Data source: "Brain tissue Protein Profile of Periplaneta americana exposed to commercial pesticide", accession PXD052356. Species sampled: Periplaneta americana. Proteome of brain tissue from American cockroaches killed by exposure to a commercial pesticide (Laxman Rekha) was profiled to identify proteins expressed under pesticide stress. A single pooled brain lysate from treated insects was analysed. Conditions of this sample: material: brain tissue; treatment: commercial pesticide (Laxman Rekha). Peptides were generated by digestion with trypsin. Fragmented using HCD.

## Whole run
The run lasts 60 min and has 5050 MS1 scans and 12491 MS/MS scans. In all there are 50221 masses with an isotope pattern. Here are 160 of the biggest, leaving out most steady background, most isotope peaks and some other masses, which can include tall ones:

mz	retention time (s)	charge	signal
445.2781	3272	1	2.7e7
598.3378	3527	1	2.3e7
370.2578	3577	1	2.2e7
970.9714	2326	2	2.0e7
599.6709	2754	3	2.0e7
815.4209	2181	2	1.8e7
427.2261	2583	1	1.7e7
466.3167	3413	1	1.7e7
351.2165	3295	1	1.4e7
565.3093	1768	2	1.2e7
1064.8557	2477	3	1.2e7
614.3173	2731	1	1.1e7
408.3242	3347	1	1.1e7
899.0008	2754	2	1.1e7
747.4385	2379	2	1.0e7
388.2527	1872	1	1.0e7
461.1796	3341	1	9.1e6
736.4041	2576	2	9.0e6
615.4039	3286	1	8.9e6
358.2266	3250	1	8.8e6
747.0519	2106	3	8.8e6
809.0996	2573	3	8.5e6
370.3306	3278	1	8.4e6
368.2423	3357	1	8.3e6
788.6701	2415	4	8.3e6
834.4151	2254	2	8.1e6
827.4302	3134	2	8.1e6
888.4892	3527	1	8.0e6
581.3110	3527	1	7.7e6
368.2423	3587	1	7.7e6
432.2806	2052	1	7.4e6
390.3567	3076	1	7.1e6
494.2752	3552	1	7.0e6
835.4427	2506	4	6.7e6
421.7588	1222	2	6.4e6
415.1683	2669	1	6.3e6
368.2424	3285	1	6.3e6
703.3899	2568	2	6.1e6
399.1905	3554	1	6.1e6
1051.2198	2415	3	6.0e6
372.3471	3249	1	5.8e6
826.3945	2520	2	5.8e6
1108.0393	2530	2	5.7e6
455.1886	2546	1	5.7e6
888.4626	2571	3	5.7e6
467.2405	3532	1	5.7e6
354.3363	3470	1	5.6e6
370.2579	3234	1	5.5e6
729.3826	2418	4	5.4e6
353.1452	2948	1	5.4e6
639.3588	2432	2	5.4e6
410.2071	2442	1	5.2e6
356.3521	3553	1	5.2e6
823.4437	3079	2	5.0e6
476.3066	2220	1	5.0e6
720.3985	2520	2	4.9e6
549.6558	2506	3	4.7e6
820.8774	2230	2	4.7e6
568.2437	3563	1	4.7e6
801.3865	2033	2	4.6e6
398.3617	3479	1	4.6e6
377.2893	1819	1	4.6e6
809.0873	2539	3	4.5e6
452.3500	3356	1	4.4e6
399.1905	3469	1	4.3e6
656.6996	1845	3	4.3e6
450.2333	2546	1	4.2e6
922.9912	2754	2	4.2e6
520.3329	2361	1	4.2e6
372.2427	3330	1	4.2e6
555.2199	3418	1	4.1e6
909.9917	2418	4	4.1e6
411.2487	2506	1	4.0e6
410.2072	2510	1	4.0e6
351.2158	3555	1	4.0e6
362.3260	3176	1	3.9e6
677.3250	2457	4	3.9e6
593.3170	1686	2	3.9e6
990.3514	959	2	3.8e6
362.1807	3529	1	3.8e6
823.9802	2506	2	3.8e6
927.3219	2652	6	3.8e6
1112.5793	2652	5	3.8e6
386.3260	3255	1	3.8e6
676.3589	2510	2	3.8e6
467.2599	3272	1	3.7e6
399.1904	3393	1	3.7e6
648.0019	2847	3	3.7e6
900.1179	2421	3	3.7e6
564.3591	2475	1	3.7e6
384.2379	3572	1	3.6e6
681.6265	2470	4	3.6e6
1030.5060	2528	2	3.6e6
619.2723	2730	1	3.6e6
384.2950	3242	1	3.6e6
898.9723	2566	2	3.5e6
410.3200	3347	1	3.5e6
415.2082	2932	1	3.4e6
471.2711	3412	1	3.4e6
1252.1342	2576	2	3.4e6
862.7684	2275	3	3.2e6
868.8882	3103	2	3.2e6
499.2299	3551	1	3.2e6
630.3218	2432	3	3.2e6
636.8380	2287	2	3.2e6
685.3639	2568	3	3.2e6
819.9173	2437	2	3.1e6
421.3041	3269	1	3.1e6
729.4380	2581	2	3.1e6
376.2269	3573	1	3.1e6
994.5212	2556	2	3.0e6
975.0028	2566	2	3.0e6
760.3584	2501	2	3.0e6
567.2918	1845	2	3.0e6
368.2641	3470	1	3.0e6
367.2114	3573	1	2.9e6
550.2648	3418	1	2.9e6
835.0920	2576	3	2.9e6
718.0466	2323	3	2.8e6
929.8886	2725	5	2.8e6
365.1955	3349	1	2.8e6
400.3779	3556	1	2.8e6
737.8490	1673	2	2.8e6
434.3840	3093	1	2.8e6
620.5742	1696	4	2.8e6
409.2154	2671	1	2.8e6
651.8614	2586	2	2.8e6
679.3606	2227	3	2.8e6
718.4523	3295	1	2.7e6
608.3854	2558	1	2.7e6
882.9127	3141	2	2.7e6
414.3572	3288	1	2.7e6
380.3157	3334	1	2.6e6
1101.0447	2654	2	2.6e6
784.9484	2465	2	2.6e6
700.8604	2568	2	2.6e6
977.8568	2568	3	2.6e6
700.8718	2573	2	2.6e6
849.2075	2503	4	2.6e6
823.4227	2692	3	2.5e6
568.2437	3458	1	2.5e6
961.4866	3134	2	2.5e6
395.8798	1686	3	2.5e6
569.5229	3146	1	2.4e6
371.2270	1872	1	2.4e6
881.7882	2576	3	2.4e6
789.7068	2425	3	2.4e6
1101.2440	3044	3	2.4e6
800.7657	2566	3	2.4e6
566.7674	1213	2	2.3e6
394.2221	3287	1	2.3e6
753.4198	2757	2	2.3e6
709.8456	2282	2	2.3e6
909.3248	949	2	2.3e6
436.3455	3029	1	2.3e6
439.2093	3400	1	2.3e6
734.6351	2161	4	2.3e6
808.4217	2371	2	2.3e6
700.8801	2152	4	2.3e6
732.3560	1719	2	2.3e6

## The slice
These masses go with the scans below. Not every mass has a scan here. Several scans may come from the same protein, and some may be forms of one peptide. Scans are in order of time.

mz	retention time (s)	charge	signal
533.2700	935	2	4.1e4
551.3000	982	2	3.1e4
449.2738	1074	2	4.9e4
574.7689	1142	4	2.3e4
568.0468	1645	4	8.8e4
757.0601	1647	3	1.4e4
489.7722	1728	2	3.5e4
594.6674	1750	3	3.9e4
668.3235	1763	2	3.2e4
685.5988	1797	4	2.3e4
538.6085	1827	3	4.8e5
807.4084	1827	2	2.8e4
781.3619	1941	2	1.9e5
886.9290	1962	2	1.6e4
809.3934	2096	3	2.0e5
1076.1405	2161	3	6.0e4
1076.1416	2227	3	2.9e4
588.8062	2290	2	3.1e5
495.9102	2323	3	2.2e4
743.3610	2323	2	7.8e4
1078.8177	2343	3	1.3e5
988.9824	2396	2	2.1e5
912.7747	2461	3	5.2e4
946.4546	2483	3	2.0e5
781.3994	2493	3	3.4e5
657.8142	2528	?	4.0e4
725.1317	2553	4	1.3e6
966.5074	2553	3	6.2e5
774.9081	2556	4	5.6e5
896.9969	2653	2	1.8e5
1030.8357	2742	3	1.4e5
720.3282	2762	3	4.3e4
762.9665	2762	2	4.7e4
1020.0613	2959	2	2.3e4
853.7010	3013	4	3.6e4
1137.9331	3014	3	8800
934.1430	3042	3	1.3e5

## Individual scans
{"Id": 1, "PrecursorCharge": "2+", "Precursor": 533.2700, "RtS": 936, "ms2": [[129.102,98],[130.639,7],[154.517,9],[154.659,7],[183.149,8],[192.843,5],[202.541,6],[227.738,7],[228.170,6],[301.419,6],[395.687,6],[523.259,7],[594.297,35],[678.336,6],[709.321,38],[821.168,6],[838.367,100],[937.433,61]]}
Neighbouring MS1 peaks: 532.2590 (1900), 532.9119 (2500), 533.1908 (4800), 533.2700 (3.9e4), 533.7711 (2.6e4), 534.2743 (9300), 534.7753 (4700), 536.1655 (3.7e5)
Identified fragments: 523.259 = y4, 594.297 = y5, 709.321 = y6, 838.367 = y7, 937.433 = y8, 228.170 = b2
Candidate sequences:
- KVEDAYQGR (99%)

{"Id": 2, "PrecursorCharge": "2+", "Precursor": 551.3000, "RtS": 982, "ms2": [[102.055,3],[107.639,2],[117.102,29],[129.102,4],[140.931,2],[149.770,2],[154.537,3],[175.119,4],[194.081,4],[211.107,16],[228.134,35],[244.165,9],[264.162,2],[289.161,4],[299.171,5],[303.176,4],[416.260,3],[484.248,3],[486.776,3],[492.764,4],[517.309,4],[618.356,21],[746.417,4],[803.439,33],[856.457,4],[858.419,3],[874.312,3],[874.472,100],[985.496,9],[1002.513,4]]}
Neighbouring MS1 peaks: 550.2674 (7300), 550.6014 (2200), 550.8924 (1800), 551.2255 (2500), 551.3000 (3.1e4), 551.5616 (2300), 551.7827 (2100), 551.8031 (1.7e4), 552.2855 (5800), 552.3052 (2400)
Identified fragments: 175.119 = y1, 303.176 = y2, 416.260 = y3, 517.309 = y4, 618.356 = y5, 746.417 = y6, 803.439 = y7, 874.472 = y8, 228.134 = b2, 299.171 = b3, 484.248 = b5, 856.457 = y8-H2O, 985.496 = y9-NH3, 492.764 = y9-H2O^2, 211.107 = b2-NH3
Candidate sequences:
- VQAGQTTIQR (90%)

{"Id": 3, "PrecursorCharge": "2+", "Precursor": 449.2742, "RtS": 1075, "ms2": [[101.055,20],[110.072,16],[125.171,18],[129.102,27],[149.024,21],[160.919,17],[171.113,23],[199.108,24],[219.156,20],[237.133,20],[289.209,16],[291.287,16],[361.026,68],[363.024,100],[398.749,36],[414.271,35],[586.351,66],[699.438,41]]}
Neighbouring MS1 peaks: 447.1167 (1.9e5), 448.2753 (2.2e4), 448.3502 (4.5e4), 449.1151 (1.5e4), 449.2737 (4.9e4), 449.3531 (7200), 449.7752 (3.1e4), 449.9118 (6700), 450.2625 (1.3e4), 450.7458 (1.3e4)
Identified fragments: 414.271 = y4, 586.351 = y6, 699.438 = y7, 398.749 = y8^2, 199.108 = b2, 129.102 = y1-H2O, 171.113 = a2
Candidate sequences:
- TPLTAPVAK (90%)

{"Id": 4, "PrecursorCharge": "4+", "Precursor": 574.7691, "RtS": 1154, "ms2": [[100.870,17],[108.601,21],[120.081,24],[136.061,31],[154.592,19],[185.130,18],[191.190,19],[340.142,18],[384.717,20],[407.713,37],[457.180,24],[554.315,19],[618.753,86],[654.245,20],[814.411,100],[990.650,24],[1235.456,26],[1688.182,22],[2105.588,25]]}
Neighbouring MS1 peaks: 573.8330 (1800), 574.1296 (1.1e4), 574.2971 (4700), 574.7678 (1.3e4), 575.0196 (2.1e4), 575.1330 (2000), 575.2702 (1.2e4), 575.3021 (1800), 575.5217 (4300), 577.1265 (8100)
Identified fragments: 814.411 = y6, 407.713 = y6^2, 457.180 = b7^2, 618.753 = b10^2, 120.081 = imm F
Candidate sequences:
- HQEEHHDPPEFVPYEHLR (60%)

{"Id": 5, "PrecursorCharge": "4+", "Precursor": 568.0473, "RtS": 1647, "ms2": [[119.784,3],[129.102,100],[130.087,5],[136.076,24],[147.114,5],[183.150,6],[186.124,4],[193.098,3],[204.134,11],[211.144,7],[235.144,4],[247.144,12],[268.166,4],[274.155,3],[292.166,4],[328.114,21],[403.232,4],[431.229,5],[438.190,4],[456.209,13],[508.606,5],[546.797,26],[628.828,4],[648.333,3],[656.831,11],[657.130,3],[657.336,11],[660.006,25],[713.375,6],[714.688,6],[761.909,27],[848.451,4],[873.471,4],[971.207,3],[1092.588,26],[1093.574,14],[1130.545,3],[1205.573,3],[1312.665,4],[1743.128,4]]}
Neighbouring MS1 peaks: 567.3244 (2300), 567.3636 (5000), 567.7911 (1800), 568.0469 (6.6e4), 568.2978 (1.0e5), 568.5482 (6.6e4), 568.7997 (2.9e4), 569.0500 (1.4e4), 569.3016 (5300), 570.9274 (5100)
Identified fragments: 147.114 = y1, 204.134 = y2, 848.451 = y7, 1092.588 = y9, 546.797 = y9^2, 1312.665 = y11, 656.831 = y11^2, 713.375 = y12^2, 761.909 = y13^2, 660.006 = y17^3, 292.166 = b2, 129.102 = y1-H2O, 130.087 = y1-NH3, 186.124 = y2-H2O, 648.333 = y11-NH3^2, 274.155 = b2-H2O, 628.828 = b11-H2O^2, 183.150 = internal PL-CO, 211.144 = internal PL, 268.166 = internal PLG, 328.114 = internal PDD, 431.229 = internal PLGY, 456.209 = internal PDDK, 136.076 = imm Y, 657.336 = y11^2 iso1
Candidate sequences:
- KYPDDKPLGYPFDRPIYGK (90%)

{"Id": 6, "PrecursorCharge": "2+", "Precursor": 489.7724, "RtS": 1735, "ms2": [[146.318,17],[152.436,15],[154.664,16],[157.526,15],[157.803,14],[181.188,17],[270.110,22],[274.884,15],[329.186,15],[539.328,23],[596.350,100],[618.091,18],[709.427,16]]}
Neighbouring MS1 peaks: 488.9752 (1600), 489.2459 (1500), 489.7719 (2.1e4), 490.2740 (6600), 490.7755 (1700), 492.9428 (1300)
Identified fragments: 539.328 = y5, 596.350 = y6, 709.427 = y7, 270.110 = b3
Candidate sequences:
- DGPLGPIGPR (90%)

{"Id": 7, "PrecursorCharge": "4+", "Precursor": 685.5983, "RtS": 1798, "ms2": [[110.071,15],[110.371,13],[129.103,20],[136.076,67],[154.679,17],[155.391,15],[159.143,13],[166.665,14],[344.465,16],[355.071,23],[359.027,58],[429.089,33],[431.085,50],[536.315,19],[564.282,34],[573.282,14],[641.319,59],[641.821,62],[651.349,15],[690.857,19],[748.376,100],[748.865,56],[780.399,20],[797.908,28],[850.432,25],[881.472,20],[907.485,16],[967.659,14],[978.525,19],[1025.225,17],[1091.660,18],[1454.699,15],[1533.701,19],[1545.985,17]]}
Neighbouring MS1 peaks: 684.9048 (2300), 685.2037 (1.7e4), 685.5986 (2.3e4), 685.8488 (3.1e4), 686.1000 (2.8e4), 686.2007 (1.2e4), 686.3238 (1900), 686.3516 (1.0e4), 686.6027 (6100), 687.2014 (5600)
Identified fragments: 536.315 = y4, 651.349 = y5, 850.432 = y7, 978.525 = y8, 641.319 = y11^2, 690.857 = y12^2, 748.376 = y13^2, 797.908 = y14^2, 881.472 = b7, 573.282 = b9^2, 780.399 = b13^2, 564.282 = b9-H2O^2, 110.071 = imm H, 136.076 = imm Y, 641.821 = y11^2 iso1
Candidate sequences:
- LNHK(carb)PFTYTVDVTSDKAQDVYVR (35%)

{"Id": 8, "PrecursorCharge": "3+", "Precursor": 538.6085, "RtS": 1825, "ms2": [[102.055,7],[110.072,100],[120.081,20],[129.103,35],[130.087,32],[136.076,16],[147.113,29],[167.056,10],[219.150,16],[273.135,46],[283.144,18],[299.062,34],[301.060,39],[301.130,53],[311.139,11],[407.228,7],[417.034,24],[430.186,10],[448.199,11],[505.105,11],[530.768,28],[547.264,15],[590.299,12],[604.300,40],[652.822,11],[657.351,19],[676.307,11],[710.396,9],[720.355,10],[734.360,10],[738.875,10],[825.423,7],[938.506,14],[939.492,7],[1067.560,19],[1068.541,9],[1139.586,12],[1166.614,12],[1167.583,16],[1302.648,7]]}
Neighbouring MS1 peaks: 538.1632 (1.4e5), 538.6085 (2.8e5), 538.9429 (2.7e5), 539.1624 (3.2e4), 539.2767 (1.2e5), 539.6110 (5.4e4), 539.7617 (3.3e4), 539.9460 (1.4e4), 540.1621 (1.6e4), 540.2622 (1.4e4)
Identified fragments: 147.113 = y1, 407.228 = y3, 710.396 = y5, 825.423 = y6, 938.506 = y7, 1067.560 = y8, 1166.614 = y9, 657.351 = y10^2, 738.875 = y11^2, 301.130 = b2, 448.199 = b3, 547.264 = b4, 676.307 = b5, 530.768 = b8^2, 604.300 = b9^2, 652.822 = b10^2, 734.360 = b11^2, 129.103 = y1-H2O, 130.087 = y1-NH3, 430.186 = b3-H2O, 273.135 = a2, 283.144 = internal YF-CO, 311.139 = internal YF, 102.055 = imm E, 110.072 = imm H, 120.081 = imm F, 136.076 = imm Y
Candidate sequences:
- HYFVELDRFPYK (99%)

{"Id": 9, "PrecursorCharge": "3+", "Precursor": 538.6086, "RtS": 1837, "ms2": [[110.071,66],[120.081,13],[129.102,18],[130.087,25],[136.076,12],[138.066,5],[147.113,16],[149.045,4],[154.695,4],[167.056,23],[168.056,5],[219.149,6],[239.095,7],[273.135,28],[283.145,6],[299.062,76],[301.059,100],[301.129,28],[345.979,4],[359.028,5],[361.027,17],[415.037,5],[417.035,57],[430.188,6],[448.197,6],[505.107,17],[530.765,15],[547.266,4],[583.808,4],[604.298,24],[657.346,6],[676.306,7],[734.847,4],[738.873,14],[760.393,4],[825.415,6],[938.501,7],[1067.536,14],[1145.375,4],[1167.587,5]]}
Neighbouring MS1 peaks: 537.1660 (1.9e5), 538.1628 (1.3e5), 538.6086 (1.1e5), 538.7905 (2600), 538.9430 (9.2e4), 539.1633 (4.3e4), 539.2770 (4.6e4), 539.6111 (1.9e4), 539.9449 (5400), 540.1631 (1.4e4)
The same precursor as scan 8 and at about the same time. The peaks in common include scan 8's b8^2, b9^2, y1, y6, y7, y8, y10^2 and y11^2.
Identified fragments: 147.113 = y1, 825.415 = y6, 938.501 = y7, 1067.536 = y8, 583.808 = y9^2, 657.346 = y10^2, 738.873 = y11^2, 301.129 = b2, 448.197 = b3, 547.266 = b4, 676.306 = b5, 530.765 = b8^2, 604.298 = b9^2, 129.102 = y1-H2O, 130.087 = y1-NH3, 430.188 = b3-H2O, 273.135 = a2, 110.071 = imm H, 120.081 = imm F, 136.076 = imm Y
Candidate sequences:
- HYFVELDRFPYK (99%)

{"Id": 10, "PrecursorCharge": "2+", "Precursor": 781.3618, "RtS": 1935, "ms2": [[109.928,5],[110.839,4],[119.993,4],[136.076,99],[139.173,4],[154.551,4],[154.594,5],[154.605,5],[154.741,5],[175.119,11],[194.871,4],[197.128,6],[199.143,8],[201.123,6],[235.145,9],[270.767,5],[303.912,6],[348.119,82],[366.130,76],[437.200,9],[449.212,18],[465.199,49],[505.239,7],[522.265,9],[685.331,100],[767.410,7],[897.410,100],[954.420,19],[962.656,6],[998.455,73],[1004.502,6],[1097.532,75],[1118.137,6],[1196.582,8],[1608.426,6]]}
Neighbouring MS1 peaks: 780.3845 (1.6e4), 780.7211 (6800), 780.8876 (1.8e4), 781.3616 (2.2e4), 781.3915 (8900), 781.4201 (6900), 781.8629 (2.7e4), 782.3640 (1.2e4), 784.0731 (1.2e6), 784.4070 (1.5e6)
Identified fragments: 175.119 = y1, 522.265 = y4, 685.331 = y5, 897.410 = y7, 449.212 = y7^2, 998.455 = y8, 1097.532 = y9, 1196.582 = y10, 366.130 = b3, 465.199 = b4, 505.239 = y4-NH3, 348.119 = b3-H2O, 437.200 = a4, 199.143 = internal VV, 201.123 = internal VT, 136.076 = imm Y
Candidate sequences:
- DSYVVTPDYPSYR (99%)

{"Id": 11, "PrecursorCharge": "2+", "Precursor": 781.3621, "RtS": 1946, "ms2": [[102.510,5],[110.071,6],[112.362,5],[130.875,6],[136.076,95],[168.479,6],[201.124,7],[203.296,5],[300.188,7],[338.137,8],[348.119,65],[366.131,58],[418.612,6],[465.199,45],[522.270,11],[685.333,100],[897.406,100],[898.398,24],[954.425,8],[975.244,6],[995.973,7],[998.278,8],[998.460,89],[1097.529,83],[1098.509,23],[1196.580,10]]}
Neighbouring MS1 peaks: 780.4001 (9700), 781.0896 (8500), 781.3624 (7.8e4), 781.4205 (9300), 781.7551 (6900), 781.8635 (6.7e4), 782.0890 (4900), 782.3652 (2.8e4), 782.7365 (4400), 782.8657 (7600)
Same precursor as scan 10 and at about the same time. The peaks in common include that scan's b3, b4, y4, y5, y7, y8 and y9.
Identified fragments: 522.270 = y4, 685.333 = y5, 897.406 = y7, 998.460 = y8, 1097.529 = y9, 366.131 = b3, 465.199 = b4, 348.119 = b3-H2O, 338.137 = a3, 201.124 = internal VT, 136.076 = imm Y
Candidate sequences:
- DSYVVTPDYPSYR (99%)

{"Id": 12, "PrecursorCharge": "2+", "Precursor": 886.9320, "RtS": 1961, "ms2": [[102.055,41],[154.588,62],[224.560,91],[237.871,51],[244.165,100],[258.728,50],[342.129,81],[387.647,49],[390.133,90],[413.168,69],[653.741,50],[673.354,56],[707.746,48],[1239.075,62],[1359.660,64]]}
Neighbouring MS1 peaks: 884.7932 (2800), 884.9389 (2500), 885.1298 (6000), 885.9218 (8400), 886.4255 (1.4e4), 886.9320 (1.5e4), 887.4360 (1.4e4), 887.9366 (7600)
Identified fragments: 244.165 = y2, 673.354 = y7, 342.129 = b3, 413.168 = b4, 102.055 = imm E
Candidate sequences:
- DPEASEGGELILGGSDPK with an M+2 precursor (60%)

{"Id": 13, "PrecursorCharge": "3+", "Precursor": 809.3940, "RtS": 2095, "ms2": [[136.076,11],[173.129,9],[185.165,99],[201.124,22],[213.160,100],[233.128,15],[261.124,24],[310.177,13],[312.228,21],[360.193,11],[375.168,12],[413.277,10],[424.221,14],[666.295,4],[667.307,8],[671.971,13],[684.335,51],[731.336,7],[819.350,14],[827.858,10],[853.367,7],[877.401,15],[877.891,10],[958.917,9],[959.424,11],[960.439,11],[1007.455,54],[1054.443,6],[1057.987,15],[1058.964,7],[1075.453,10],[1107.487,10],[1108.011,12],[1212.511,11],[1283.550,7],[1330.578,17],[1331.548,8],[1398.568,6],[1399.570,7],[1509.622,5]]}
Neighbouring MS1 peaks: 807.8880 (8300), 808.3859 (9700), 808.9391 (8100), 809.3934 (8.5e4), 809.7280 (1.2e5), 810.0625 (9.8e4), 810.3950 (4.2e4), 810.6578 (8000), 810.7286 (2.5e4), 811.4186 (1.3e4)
Identified fragments: 310.177 = y2, 424.221 = y3, 684.335 = y5, 960.439 = y7, 1075.453 = y8, 1212.511 = y9, 1283.550 = y10, 1398.568 = y11, 827.858 = y13^2, 877.401 = y14^2, 958.917 = y15^2, 1007.455 = y16^2, 1057.987 = y17^2, 213.160 = b2, 312.228 = b3, 413.277 = b4, 667.307 = y5-NH3, 1509.622 = y12-NH3, 819.350 = y13-NH3^2, 185.165 = a2, 173.129 = internal VT-CO, 201.124 = internal VT, 233.128 = internal PY-CO, 261.124 = internal PY, 360.193 = internal PYV, 375.168 = internal PYN, 731.336 = internal PYVQQD, 136.076 = imm Y, 959.424 = y15^2 iso1, 1399.570 = y11 iso1
Candidate sequences:
- VIVTPYVQQDAHDFEPYNYK (99%)

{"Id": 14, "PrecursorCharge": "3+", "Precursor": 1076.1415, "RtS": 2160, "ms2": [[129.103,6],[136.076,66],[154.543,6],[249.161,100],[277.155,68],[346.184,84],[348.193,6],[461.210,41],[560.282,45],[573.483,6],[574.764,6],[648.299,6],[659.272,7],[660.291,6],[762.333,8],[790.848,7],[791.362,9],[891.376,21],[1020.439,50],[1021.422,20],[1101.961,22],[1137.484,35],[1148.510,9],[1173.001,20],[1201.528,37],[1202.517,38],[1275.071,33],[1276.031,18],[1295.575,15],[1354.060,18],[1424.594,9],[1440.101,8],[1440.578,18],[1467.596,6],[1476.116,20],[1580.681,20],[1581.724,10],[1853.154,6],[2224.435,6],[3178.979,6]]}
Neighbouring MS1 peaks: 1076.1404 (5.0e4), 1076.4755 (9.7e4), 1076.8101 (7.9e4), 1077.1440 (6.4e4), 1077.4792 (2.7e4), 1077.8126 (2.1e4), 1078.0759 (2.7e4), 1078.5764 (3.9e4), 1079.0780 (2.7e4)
Identified fragments: 346.184 = y3, 461.210 = y4, 560.282 = y5, 762.333 = y7, 891.376 = y8, 1020.439 = y9, 1148.510 = y10, 574.764 = y10^2, 1295.575 = y11, 648.299 = y11^2, 790.848 = y14^2, 1101.961 = y19^2, 1137.484 = y20^2, 1173.001 = y21^2, 1201.528 = y22^2, 1275.071 = y23^2, 1440.101 = y27^2, 277.155 = b2, 348.193 = b3, 660.291 = b7-H2O, 249.161 = a2, 136.076 = imm Y
Candidate sequences:
- YLAGDGTFGAAYSQEDGVEFKEESDVN(deam)GNR (98%)

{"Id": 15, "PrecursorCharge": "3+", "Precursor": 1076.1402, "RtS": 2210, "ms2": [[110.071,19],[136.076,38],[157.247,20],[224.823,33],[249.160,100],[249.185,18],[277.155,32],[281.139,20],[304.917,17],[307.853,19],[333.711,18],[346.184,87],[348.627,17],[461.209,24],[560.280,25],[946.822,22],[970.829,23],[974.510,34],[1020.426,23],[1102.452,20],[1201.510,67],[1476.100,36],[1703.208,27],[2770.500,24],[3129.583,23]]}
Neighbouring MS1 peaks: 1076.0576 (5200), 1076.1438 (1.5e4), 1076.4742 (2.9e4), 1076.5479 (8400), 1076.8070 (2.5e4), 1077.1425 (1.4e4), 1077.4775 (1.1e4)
The same precursor as scan 14. Recurring here: that scan's b2, y3, y4, y5 and y9.
Identified fragments: 346.184 = y3, 461.209 = y4, 560.280 = y5, 1020.426 = y9, 277.155 = b2, 249.160 = a2, 136.076 = imm Y
Candidate sequences:
- YLAGDGTFGAAYSQEDGVEFKEESDVN(deam)GNR (60%)

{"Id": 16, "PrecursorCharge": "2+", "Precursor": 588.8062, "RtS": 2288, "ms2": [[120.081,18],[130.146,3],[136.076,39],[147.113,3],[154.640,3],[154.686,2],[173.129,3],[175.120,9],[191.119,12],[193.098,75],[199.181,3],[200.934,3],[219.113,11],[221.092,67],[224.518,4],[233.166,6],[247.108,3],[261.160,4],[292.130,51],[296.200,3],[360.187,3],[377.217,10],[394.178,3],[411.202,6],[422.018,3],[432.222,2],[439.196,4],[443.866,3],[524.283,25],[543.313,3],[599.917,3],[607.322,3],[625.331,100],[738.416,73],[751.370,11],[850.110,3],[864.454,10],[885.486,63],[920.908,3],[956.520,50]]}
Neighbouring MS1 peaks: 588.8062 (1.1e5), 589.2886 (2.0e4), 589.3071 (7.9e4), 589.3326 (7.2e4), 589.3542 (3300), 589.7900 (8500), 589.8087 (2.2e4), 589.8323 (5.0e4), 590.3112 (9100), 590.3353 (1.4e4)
Identified fragments: 175.120 = y1, 377.217 = y3, 524.283 = y4, 625.331 = y5, 738.416 = y6, 885.486 = y7, 956.520 = y8, 221.092 = b2, 292.130 = b3, 439.196 = b4, 360.187 = y3-NH3, 607.322 = y5-H2O, 193.098 = a2, 411.202 = a4, 191.119 = internal AF-CO, 219.113 = internal AF, 233.166 = internal FI-CO, 261.160 = internal FI, 120.081 = imm F, 136.076 = imm Y
Candidate sequences:
- GYAFITFTTR (99%)

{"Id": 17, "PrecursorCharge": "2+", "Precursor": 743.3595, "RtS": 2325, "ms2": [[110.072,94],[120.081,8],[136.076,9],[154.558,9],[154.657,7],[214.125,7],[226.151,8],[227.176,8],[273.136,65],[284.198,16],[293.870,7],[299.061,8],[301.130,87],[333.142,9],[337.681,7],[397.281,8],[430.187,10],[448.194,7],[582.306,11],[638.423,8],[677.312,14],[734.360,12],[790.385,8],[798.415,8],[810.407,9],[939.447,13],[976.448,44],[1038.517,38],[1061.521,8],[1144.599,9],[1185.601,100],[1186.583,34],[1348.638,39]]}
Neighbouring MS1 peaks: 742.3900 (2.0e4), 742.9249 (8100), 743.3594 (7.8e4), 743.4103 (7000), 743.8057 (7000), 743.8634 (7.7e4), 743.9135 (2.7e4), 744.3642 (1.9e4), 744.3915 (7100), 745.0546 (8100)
Relative to scan 8, the neutral mass is about 128.10 Da lighter. The peaks in common include that scan's b2 and b3. Shifted by that mass: scan 8's y5 to 582.306 (y4 here), y7 to 810.407 (y6 here), y8 to 939.447 (y7 here), y9 to 1038.517 (y8 here).
Identified fragments: 582.306 = y4, 810.407 = y6, 939.447 = y7, 1038.517 = y8, 1185.601 = y9, 1348.638 = y10, 301.130 = b2, 448.194 = b3, 430.187 = b3-H2O, 273.136 = a2, 734.360 = precursor-H2O^2, 110.072 = imm H, 120.081 = imm F, 136.076 = imm Y
Candidate sequences:
- HYFVELDRFPY (99%)

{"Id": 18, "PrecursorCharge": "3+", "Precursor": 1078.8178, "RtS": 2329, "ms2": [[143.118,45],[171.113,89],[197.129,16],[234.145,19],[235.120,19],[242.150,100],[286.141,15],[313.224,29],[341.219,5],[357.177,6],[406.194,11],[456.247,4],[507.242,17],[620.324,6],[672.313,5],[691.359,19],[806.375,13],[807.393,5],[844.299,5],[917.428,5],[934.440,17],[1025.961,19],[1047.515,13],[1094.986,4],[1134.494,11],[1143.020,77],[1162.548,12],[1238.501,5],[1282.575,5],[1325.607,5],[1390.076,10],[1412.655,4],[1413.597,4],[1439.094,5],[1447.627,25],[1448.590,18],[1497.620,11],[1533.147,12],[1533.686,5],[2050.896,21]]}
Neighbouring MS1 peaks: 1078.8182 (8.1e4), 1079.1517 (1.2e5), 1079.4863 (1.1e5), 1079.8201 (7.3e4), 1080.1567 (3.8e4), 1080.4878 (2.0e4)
Identified fragments: 234.145 = y2, 406.194 = y4, 507.242 = y5, 620.324 = y6, 691.359 = y7, 806.375 = y8, 934.440 = y9, 1047.515 = y10, 1162.548 = y11, 1325.607 = y12, 1412.655 = y13, 2050.896 = y18, 1025.961 = y18^2, 1143.020 = y20^2, 1447.627 = y25^2, 171.113 = b2, 242.150 = b3, 341.219 = b4, 456.247 = b5, 672.313 = b7, 917.428 = y9-NH3, 1134.494 = y20-NH3^2, 1439.094 = y25-NH3^2, 143.118 = a2, 313.224 = a4, 235.120 = internal PH, 286.141 = internal AVD, 357.177 = internal DIQ
Candidate sequences:
- VAAVDTDYDPHPQYSYSYDIQDALTGDSK (99%)

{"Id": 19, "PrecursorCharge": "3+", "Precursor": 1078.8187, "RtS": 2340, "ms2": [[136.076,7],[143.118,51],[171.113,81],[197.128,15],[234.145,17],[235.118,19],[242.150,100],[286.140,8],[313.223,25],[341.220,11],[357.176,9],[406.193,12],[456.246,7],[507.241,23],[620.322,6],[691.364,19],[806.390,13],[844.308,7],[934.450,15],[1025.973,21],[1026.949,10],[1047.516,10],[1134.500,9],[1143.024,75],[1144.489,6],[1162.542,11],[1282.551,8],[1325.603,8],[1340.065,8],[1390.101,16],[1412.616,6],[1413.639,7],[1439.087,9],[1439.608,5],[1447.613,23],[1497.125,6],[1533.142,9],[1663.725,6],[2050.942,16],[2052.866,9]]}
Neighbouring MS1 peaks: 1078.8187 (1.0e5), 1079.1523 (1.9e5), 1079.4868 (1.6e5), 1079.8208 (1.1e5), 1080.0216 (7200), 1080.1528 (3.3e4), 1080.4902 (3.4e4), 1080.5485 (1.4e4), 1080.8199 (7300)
The same precursor as scan 18 and at about the same time. Shared peaks include scan 18's y8, y9, y10, y11, y12, y18^2, y20^2 and y25^2.
Identified fragments: 234.145 = y2, 406.193 = y4, 507.241 = y5, 620.322 = y6, 691.364 = y7, 806.390 = y8, 934.450 = y9, 1047.516 = y10, 1162.542 = y11, 1325.603 = y12, 2050.942 = y18, 1025.973 = y18^2, 1143.024 = y20^2, 1390.101 = y24^2, 1447.613 = y25^2, 171.113 = b2, 242.150 = b3, 341.220 = b4, 456.246 = b5, 1134.500 = y20-NH3^2, 1439.087 = y25-NH3^2, 143.118 = a2, 313.223 = a4, 235.118 = internal PH, 286.140 = internal AVD, 357.176 = internal DIQ, 136.076 = imm Y
Candidate sequences:
- VAAVDTDYDPHPQYSYSYDIQDALTGDSK (99%)

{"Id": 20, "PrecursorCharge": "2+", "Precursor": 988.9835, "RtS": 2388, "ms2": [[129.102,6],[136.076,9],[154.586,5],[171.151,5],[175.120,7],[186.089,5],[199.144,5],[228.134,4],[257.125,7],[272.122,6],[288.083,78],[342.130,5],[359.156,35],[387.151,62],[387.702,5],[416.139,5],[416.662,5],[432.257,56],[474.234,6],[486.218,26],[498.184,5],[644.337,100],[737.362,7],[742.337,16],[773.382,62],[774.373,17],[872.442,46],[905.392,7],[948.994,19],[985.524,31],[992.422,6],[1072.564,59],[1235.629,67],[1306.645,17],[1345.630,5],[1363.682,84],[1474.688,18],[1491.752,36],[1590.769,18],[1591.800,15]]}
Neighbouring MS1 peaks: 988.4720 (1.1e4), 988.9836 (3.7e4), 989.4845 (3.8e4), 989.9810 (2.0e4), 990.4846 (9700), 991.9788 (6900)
Identified fragments: 175.120 = y1, 432.257 = y4, 644.337 = y6, 773.382 = y7, 872.442 = y8, 985.524 = y9, 1072.564 = y10, 1235.629 = y11, 1306.645 = y12, 1363.682 = y13, 1491.752 = y14, 288.083 = b3, 387.151 = b4, 486.218 = b5, 742.337 = b8, 905.392 = b9, 992.422 = b10, 737.362 = y14-H2O^2, 359.156 = a4, 171.151 = internal VV-CO, 186.089 = internal QG, 199.144 = internal VV, 228.134 = internal VQ, 257.125 = internal QGA, 272.122 = internal GDV, 342.130 = internal EPD, 136.076 = imm Y
Candidate sequences:
- DGDVVQGAYSLVEPDGTVR (99%)

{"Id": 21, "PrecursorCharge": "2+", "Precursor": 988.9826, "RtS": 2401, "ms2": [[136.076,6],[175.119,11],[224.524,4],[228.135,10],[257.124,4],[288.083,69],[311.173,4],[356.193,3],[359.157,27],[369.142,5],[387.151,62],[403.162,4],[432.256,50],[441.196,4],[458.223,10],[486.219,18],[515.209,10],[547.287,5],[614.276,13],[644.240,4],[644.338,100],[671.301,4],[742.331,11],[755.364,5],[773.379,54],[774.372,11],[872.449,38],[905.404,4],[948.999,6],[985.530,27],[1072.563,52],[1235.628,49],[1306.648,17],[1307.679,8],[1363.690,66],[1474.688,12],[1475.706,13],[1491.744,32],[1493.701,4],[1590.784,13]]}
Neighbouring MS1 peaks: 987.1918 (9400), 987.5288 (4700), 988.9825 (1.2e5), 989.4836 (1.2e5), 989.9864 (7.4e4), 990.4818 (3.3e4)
The same precursor as scan 20 and at about the same time. Recurring here: scan 20's y7, y8, y9, y10, y11, y12, y13 and y14.
Identified fragments: 175.119 = y1, 432.256 = y4, 547.287 = y5, 644.338 = y6, 773.379 = y7, 872.449 = y8, 985.530 = y9, 1072.563 = y10, 1235.628 = y11, 1306.648 = y12, 1363.690 = y13, 1491.744 = y14, 288.083 = b3, 387.151 = b4, 486.219 = b5, 614.276 = b6, 671.301 = b7, 742.331 = b8, 905.404 = b9, 755.364 = y7-H2O, 369.142 = b4-H2O, 359.157 = a4, 458.223 = a5, 228.135 = internal VQ, 257.124 = internal QGA, 356.193 = internal VQGA, 441.196 = internal VEPD, 136.076 = imm Y
Candidate sequences:
- DGDVVQGAYSLVEPDGTVR (99%)

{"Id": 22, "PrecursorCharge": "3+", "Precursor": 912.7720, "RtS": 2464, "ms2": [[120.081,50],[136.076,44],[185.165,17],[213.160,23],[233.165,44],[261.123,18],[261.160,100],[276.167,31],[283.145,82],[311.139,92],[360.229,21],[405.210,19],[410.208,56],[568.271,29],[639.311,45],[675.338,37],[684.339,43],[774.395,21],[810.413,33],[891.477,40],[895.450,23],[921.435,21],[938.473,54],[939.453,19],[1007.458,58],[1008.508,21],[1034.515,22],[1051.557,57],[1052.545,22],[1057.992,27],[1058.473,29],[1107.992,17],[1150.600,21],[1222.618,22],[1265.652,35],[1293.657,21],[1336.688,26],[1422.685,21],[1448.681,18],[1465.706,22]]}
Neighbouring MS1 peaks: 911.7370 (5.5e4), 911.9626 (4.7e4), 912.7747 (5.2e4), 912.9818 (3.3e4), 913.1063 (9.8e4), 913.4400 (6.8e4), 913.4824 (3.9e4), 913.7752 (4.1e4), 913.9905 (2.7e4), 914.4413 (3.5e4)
Compared with scan 13, the neutral mass is about 310.13 Da heavier. The peaks in common include that scan's y5, y16^2 and y17^2.
Identified fragments: 684.339 = y5, 1007.458 = y16^2, 1057.992 = y17^2, 311.139 = b2, 410.208 = b3, 283.145 = a2, 120.081 = imm F, 136.076 = imm Y
Candidate sequences:
- FYVIVTPYVQQDAHDFEPYNYK (60%)

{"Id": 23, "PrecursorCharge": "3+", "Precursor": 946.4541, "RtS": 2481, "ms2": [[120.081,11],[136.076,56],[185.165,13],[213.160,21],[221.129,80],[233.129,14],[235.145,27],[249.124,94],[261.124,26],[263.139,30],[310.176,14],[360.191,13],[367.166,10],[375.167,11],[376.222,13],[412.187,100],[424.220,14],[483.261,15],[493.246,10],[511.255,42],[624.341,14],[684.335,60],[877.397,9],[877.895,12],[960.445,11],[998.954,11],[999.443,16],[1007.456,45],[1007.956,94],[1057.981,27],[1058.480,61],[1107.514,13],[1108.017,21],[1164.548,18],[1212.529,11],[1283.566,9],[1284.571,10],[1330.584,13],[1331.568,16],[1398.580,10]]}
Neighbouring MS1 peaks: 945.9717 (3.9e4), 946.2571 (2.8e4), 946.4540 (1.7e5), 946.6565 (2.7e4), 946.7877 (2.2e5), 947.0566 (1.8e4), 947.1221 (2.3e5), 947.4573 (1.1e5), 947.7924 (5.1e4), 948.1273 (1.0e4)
Relative to scan 13, the neutral mass is about 411.18 Da heavier. Shared peaks include scan 13's y3, y5, y7, y9, y10, y14^2, y16^2 and y17^2. Moved by the same mass: that scan's b2 to 624.341 (b5 here).
Identified fragments: 310.176 = y2, 424.220 = y3, 684.335 = y5, 960.445 = y7, 1212.529 = y9, 1283.566 = y10, 877.397 = y14^2, 1007.456 = y16^2, 1057.981 = y17^2, 1107.514 = y18^2, 249.124 = b2, 412.187 = b3, 511.255 = b4, 624.341 = b5, 493.246 = b4-H2O, 221.129 = a2, 483.261 = a4, 185.165 = internal VI-CO, 213.160 = internal VI, 233.129 = internal PY-CO, 235.145 = internal YV-CO, 261.124 = internal PY, 263.139 = internal YV, 360.191 = internal PYV, 375.167 = internal PYN, 376.222 = internal YVI, 120.081 = imm F, 136.076 = imm Y, 877.895 = y14^2 iso1, 1007.956 = y16^2 iso1, 1058.480 = y17^2 iso1, 1108.017 = y18^2 iso1, 1284.571 = y10 iso1
Candidate sequences:
- TFYVIVTPYVQQDAHDFEPYNYK (99%)

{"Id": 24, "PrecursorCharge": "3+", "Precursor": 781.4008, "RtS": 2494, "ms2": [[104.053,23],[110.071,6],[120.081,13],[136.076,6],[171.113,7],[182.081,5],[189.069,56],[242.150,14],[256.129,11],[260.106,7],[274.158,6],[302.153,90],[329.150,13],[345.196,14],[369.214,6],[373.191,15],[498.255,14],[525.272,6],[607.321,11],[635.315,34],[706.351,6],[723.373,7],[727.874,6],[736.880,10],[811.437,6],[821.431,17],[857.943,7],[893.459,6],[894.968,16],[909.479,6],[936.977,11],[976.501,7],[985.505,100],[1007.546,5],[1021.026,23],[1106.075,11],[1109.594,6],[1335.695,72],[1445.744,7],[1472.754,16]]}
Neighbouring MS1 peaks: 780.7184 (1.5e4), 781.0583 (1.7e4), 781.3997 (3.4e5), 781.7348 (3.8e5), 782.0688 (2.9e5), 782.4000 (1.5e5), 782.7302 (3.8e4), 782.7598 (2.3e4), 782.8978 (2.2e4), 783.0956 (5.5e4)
Identified fragments: 182.081 = y1, 329.150 = y2, 525.272 = y4, 909.479 = y7, 1109.594 = y9, 1335.695 = y11, 1472.754 = y12, 736.880 = y12^2, 857.943 = y14^2, 893.459 = y15^2, 936.977 = y16^2, 985.505 = y17^2, 1021.026 = y18^2, 1106.075 = y20^2, 189.069 = b2, 302.153 = b3, 373.191 = b4, 727.874 = y12-H2O^2, 976.501 = y17-H2O^2, 274.158 = a3, 345.196 = a4, 171.113 = internal GL, 242.150 = internal GLA, 256.129 = internal APS, 369.214 = internal LAPS, 498.255 = internal PSALE, 635.315 = internal PSALEH, 104.053 = imm M, 110.071 = imm H, 120.081 = imm F, 136.076 = imm Y
Candidate sequences:
- MGLAPSALEHPETVLRDPVFY (99%)

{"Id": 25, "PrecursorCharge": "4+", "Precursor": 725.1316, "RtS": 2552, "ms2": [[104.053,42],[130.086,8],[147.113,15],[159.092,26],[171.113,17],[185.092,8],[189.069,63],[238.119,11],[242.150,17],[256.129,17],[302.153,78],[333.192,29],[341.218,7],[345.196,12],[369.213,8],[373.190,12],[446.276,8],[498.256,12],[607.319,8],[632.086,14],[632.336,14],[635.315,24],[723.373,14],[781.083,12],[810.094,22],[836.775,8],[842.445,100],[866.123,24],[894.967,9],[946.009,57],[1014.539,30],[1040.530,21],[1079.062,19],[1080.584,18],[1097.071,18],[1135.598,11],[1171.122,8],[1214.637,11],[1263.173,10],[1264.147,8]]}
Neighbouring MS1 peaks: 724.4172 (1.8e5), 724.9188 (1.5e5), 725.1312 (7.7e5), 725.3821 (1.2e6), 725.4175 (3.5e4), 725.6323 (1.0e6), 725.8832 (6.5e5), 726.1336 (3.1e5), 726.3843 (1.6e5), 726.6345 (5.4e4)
Relative to scan 24, this peptide measures about 555.32 Da heavier. Shared peaks include that scan's b2, b3 and b4. Shifted by that mass, divided by the ion's charge: that scan's y4 to 1080.584 (y8 here), y12^2 to 1014.539 (y16^2 here), y14^2 to 1135.598 (y18^2 here), y15^2 to 1171.122 (y19^2 here), y16^2 to 1214.637 (y20^2 here).
Identified fragments: 147.113 = y1, 333.192 = y2, 446.276 = y3, 1080.584 = y8, 946.009 = y15^2, 1014.539 = y16^2, 1079.062 = y17^2, 1135.598 = y18^2, 1171.122 = y19^2, 781.083 = y19^3, 1214.637 = y20^2, 810.094 = y20^3, 1263.173 = y21^2, 842.445 = y21^3, 866.123 = y22^3, 189.069 = b2, 302.153 = b3, 373.190 = b4, 130.086 = y1-NH3, 345.196 = a4, 171.113 = internal GL, 185.092 = internal PS, 238.119 = internal APS-H2O, 242.150 = internal QL, 256.129 = internal APS, 369.213 = internal LAPS, 498.256 = internal PSALE, 635.315 = internal PVFYQ, 104.053 = imm M, 159.092 = imm W
Candidate sequences:
- MGLAPSALEHPETVLRDPVFYQLWK (99%)

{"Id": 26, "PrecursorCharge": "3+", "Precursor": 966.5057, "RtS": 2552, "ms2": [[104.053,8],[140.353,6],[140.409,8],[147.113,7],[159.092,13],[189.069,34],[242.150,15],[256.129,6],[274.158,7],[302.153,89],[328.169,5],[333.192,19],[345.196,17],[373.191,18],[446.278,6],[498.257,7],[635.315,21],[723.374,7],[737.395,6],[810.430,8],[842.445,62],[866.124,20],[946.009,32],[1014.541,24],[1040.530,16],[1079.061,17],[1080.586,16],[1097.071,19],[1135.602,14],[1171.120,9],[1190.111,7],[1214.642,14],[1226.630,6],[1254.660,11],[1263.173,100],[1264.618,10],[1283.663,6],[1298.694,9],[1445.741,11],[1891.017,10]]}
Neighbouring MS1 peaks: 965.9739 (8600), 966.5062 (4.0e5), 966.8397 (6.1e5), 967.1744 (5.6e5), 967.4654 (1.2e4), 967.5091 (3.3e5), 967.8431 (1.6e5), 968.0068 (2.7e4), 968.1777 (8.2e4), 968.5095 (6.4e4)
The same neutral mass as scan 25, at another charge and at about the same time. Shared peaks include scan 25's y15^2, y16^2, y17^2, y18^2, y19^2, y20^2, y21^2 and y22^3.
Identified fragments: 147.113 = y1, 333.192 = y2, 446.278 = y3, 737.395 = y5, 1080.586 = y8, 1891.017 = y15, 946.009 = y15^2, 1014.541 = y16^2, 1079.061 = y17^2, 1135.602 = y18^2, 1171.120 = y19^2, 1214.642 = y20^2, 1263.173 = y21^2, 866.124 = y22^3, 189.069 = b2, 302.153 = b3, 373.191 = b4, 1226.630 = b22^2, 1254.660 = y21-NH3^2, 274.158 = a3, 345.196 = a4, 242.150 = internal QL, 256.129 = internal APS, 498.257 = internal PSALE, 635.315 = internal PVFYQ, 104.053 = imm M, 159.092 = imm W
Candidate sequences:
- MGLAPSALEHPETVLRDPVFYQLWK (99%)

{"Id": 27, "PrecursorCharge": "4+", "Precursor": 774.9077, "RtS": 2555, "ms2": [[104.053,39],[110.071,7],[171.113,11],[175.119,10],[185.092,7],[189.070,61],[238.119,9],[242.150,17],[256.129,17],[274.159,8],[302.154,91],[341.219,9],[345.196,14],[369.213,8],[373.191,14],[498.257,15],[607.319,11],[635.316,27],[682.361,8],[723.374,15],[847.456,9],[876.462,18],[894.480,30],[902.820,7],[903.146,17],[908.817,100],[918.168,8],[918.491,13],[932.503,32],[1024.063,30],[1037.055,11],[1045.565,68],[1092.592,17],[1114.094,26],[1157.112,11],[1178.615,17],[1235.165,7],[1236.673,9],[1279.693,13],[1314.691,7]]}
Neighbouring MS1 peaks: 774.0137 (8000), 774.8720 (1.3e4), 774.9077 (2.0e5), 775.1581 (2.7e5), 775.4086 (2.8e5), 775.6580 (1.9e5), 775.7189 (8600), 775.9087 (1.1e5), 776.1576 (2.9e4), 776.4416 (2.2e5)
Identified fragments: none made
Candidate sequences: unassigned

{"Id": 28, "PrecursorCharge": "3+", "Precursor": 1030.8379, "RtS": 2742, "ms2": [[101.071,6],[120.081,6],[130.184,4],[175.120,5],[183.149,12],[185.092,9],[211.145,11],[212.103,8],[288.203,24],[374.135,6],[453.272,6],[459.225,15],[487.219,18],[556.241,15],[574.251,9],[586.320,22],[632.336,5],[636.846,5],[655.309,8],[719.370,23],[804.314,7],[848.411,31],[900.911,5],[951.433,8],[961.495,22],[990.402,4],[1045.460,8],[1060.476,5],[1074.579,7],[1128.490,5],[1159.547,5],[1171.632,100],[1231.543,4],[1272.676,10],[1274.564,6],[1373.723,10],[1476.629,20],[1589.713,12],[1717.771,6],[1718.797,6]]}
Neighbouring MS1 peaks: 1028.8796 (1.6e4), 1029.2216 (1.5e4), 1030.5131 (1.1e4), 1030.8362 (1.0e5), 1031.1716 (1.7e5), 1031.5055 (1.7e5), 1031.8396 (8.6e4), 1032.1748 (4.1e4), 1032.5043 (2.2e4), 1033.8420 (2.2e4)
Identified fragments: none made
Candidate sequences: no peptide assigned

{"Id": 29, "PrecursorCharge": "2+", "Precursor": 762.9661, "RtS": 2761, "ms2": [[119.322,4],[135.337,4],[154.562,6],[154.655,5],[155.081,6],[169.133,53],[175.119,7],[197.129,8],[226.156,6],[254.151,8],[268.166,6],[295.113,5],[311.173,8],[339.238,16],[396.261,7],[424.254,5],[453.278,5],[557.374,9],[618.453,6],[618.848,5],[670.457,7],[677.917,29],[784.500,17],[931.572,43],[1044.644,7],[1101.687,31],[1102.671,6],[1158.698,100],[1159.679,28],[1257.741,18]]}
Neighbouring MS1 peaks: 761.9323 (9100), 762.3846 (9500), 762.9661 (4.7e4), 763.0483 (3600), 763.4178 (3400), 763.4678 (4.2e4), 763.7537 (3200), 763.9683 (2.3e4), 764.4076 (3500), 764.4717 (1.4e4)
Identified fragments: 175.119 = y1, 557.374 = y5, 670.457 = y6, 784.500 = y7, 931.572 = y8, 1044.644 = y9, 1101.687 = y10, 1158.698 = y11, 677.917 = y13^2, 268.166 = b3, 424.254 = b5, 396.261 = a5, 155.081 = internal GP, 169.133 = internal PV-CO, 197.129 = internal PV, 254.151 = internal GPV, 311.173 = internal GPVG
Candidate sequences:
- LGPVGGIFNLAVVLR (99%)

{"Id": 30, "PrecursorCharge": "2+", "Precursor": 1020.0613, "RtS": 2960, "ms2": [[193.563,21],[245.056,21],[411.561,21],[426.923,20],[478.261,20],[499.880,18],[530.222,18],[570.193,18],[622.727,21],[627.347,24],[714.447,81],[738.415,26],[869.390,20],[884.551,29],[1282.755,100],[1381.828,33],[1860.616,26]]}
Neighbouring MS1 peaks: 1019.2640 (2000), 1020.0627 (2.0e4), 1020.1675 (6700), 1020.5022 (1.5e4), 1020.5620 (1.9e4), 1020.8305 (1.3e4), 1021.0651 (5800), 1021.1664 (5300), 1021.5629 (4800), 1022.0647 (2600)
Identified fragments: 714.447 = y7, 884.551 = y9, 1282.755 = y13, 1381.828 = y14, 530.222 = b7
Candidate sequences:
- GAGDAASQVGLLDAVGNILGIK (60%)

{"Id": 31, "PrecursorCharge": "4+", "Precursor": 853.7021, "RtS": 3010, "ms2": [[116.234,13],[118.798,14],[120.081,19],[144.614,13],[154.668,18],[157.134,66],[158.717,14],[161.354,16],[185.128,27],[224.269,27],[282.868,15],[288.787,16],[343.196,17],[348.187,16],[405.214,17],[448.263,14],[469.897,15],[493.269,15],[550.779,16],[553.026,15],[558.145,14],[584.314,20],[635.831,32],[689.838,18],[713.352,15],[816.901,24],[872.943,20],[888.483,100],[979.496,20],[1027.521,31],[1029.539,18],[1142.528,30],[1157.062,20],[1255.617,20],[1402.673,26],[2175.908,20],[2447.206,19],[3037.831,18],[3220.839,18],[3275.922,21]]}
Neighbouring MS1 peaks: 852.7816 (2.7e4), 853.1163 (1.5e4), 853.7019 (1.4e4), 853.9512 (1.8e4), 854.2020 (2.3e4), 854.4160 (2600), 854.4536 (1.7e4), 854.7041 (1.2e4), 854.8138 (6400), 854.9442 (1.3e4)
Identified fragments: 348.187 = y3, 584.314 = y5, 713.352 = y6, 1027.521 = y9, 1142.528 = y10, 1255.617 = y11, 1402.673 = y12, 872.943 = y15^2, 979.496 = y17^2, 185.128 = b2, 888.483 = b8, 493.269 = b9^2, 635.831 = b12^2, 405.214 = y7-NH3^2, 157.134 = a2, 343.196 = internal LTQ, 120.081 = imm F
Candidate sequences:
- ALDALKEFPVEGALNVLTQFLDSNLEHVSNK (90%)

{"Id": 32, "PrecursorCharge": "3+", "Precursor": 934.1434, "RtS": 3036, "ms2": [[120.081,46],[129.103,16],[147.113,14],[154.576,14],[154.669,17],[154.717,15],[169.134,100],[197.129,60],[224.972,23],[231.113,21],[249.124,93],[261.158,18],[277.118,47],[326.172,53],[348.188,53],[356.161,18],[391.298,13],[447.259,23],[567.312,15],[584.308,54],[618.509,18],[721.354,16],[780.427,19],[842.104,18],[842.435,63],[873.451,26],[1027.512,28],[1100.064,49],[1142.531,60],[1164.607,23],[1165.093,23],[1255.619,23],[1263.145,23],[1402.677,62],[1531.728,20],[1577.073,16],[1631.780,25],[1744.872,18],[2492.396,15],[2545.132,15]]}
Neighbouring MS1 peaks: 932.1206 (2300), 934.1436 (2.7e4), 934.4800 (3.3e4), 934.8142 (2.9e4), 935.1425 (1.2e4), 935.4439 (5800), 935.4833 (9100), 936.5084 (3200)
Relative to scan 31, the neutral mass is about 611.37 Da lighter. Shared peaks include that scan's y3, y5, y9, y10, y11 and y12. Shifted by that mass: scan 31's b8 to 277.118 (b2 here).
Identified fragments: 147.113 = y1, 261.158 = y2, 348.188 = y3, 447.259 = y4, 584.308 = y5, 1027.512 = y9, 1142.531 = y10, 1255.619 = y11, 1402.677 = y12, 1631.780 = y14, 1744.872 = y15, 1100.064 = y20^2, 1164.607 = y21^2, 842.104 = y23^3, 277.118 = b2, 129.103 = y1-H2O, 356.161 = b3-H2O, 249.124 = a2, 169.134 = internal PV-CO, 197.129 = internal PV, 326.172 = internal PVE, 567.312 = internal PVEGAL, 120.081 = imm F
Candidate sequences:
- EFPVEGALNVLTQFLDSNLEHVSNK (99%)

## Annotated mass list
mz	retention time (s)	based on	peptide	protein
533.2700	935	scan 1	KVEDAYQGR	Putative Per a 3 allergen variant (A0A2P0XIG9)
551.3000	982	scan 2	VQAGQTTIQR	Putative Per a 3 allergen variant (A0A2P0XIG9)
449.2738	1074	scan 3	TPLTAPVAK	Uncharacterized protein (A0ABQ8TJN0)
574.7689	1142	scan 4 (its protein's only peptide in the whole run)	HQEEHHDPPEFVPYEHLR (uncertain)	Cytochrome c oxidase subunit (A0ABQ8SYG5), if the peptide is right (rests on one peptide)
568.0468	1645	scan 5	KYPDDKPLGYPFDRPIYGK	Putative Per a 3 allergen variant (A0A2P0XIG9)
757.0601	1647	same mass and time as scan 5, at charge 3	KYPDDKPLGYPFDRPIYGK	Putative Per a 3 allergen variant (A0A2P0XIG9)
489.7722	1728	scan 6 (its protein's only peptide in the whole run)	DGPLGPIGPR	Collagen IV NC1 domain-containing protein (A0ABQ8SZU5) (rests on one peptide)
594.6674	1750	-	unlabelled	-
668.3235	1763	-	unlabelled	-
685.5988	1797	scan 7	LNHK(carb)PFTYTVDVTSDKAQDVYVR (only a guess)	Putative Per a 3 allergen variant (A0A2P0XIG9), if the peptide is right
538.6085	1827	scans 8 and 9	HYFVELDRFPYK	Putative Per a 3 allergen variant (A0A2P0XIG9)
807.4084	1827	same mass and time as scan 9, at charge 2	HYFVELDRFPYK	Putative Per a 3 allergen variant (A0A2P0XIG9)
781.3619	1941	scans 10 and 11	DSYVVTPDYPSYR	Putative Per a 3 allergen variant (A0A2P0XIG9)
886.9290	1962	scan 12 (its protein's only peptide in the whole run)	DPEASEGGELILGGSDPK with an M+2 precursor (uncertain)	Peptidase A1 domain-containing protein (A0ABQ8TL89), if the peptide is right (rests on one peptide)
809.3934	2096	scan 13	VIVTPYVQQDAHDFEPYNYK	Putative Per a 3 allergen variant (A0A2P0XIG9)
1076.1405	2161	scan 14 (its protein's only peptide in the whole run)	YLAGDGTFGAAYSQEDGVEFKEESDVN(deam)GNR	Pupal cuticle protein Edg-78E (A0ABQ8SWM6) (rests on one peptide)
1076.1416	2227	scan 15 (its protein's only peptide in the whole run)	YLAGDGTFGAAYSQEDGVEFKEESDVN(deam)GNR (uncertain)	Pupal cuticle protein Edg-78E (A0ABQ8SWM6), if the peptide is right (rests on one peptide)
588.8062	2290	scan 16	GYAFITFTTR	RRM domain-containing protein (A0ABQ8SJY0)
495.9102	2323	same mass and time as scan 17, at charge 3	HYFVELDRFPY	Putative Per a 3 allergen variant (A0A2P0XIG9)
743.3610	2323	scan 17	HYFVELDRFPY	Putative Per a 3 allergen variant (A0A2P0XIG9)
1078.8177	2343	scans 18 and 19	VAAVDTDYDPHPQYSYSYDIQDALTGDSK	Uncharacterized protein (A0ABQ8TJN0)
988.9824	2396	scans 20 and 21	DGDVVQGAYSLVEPDGTVR	Uncharacterized protein (A0ABQ8TJN0)
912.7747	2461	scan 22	FYVIVTPYVQQDAHDFEPYNYK (uncertain)	Putative Per a 3 allergen variant (A0A2P0XIG9), if the peptide is right
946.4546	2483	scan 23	TFYVIVTPYVQQDAHDFEPYNYK	Putative Per a 3 allergen variant (A0A2P0XIG9)
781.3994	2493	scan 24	MGLAPSALEHPETVLRDPVFY	Putative Per a 3 allergen variant (A0A2P0XIG9)
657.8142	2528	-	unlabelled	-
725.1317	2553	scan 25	MGLAPSALEHPETVLRDPVFYQLWK	Putative Per a 3 allergen variant (A0A2P0XIG9)
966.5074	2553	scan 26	MGLAPSALEHPETVLRDPVFYQLWK	Putative Per a 3 allergen variant (A0A2P0XIG9)
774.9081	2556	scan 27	unlabelled	-
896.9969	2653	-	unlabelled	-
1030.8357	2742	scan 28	unlabelled	-
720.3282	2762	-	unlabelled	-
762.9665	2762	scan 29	LGPVGGIFNLAVVLR	Fatty acid synthase (A0ABQ8S1V6)
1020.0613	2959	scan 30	GAGDAASQVGLLDAVGNILGIK (uncertain)	Fatty acid synthase (A0ABQ8S1V6), if the peptide is right
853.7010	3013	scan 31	ALDALKEFPVEGALNVLTQFLDSNLEHVSNK	RRM domain-containing protein (A0ABQ8SJY0)
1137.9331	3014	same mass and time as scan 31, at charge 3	ALDALKEFPVEGALNVLTQFLDSNLEHVSNK	RRM domain-containing protein (A0ABQ8SJY0)
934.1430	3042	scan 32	EFPVEGALNVLTQFLDSNLEHVSNK	RRM domain-containing protein (A0ABQ8SJY0)

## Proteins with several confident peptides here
- Scans 1, 2, 5, 8, 9, 10, 11, 13, 17, 23, 24, 25 and 26: 10 peptides of Putative Per a 3 allergen variant (A0A2P0XIG9). These scans cover residues 309-333, 447-468, 472-484, 489-497, 528-550 and 562-580 of its 608 residues. Scans 7 and 22 may belong here too.
- Scans 3, 18, 19, 20 and 21: 3 peptides of Uncharacterized protein (ANN_13467, A0ABQ8TJN0). These scans cover residues 134-162, 169-187 and 206-214 of its 260 residues.
- Scans 16, 31 and 32: 3 peptides of RRM domain-containing protein (ANN_16346, A0ABQ8SJY0). These scans cover residues 194-224 and 337-346 of its 604 residues.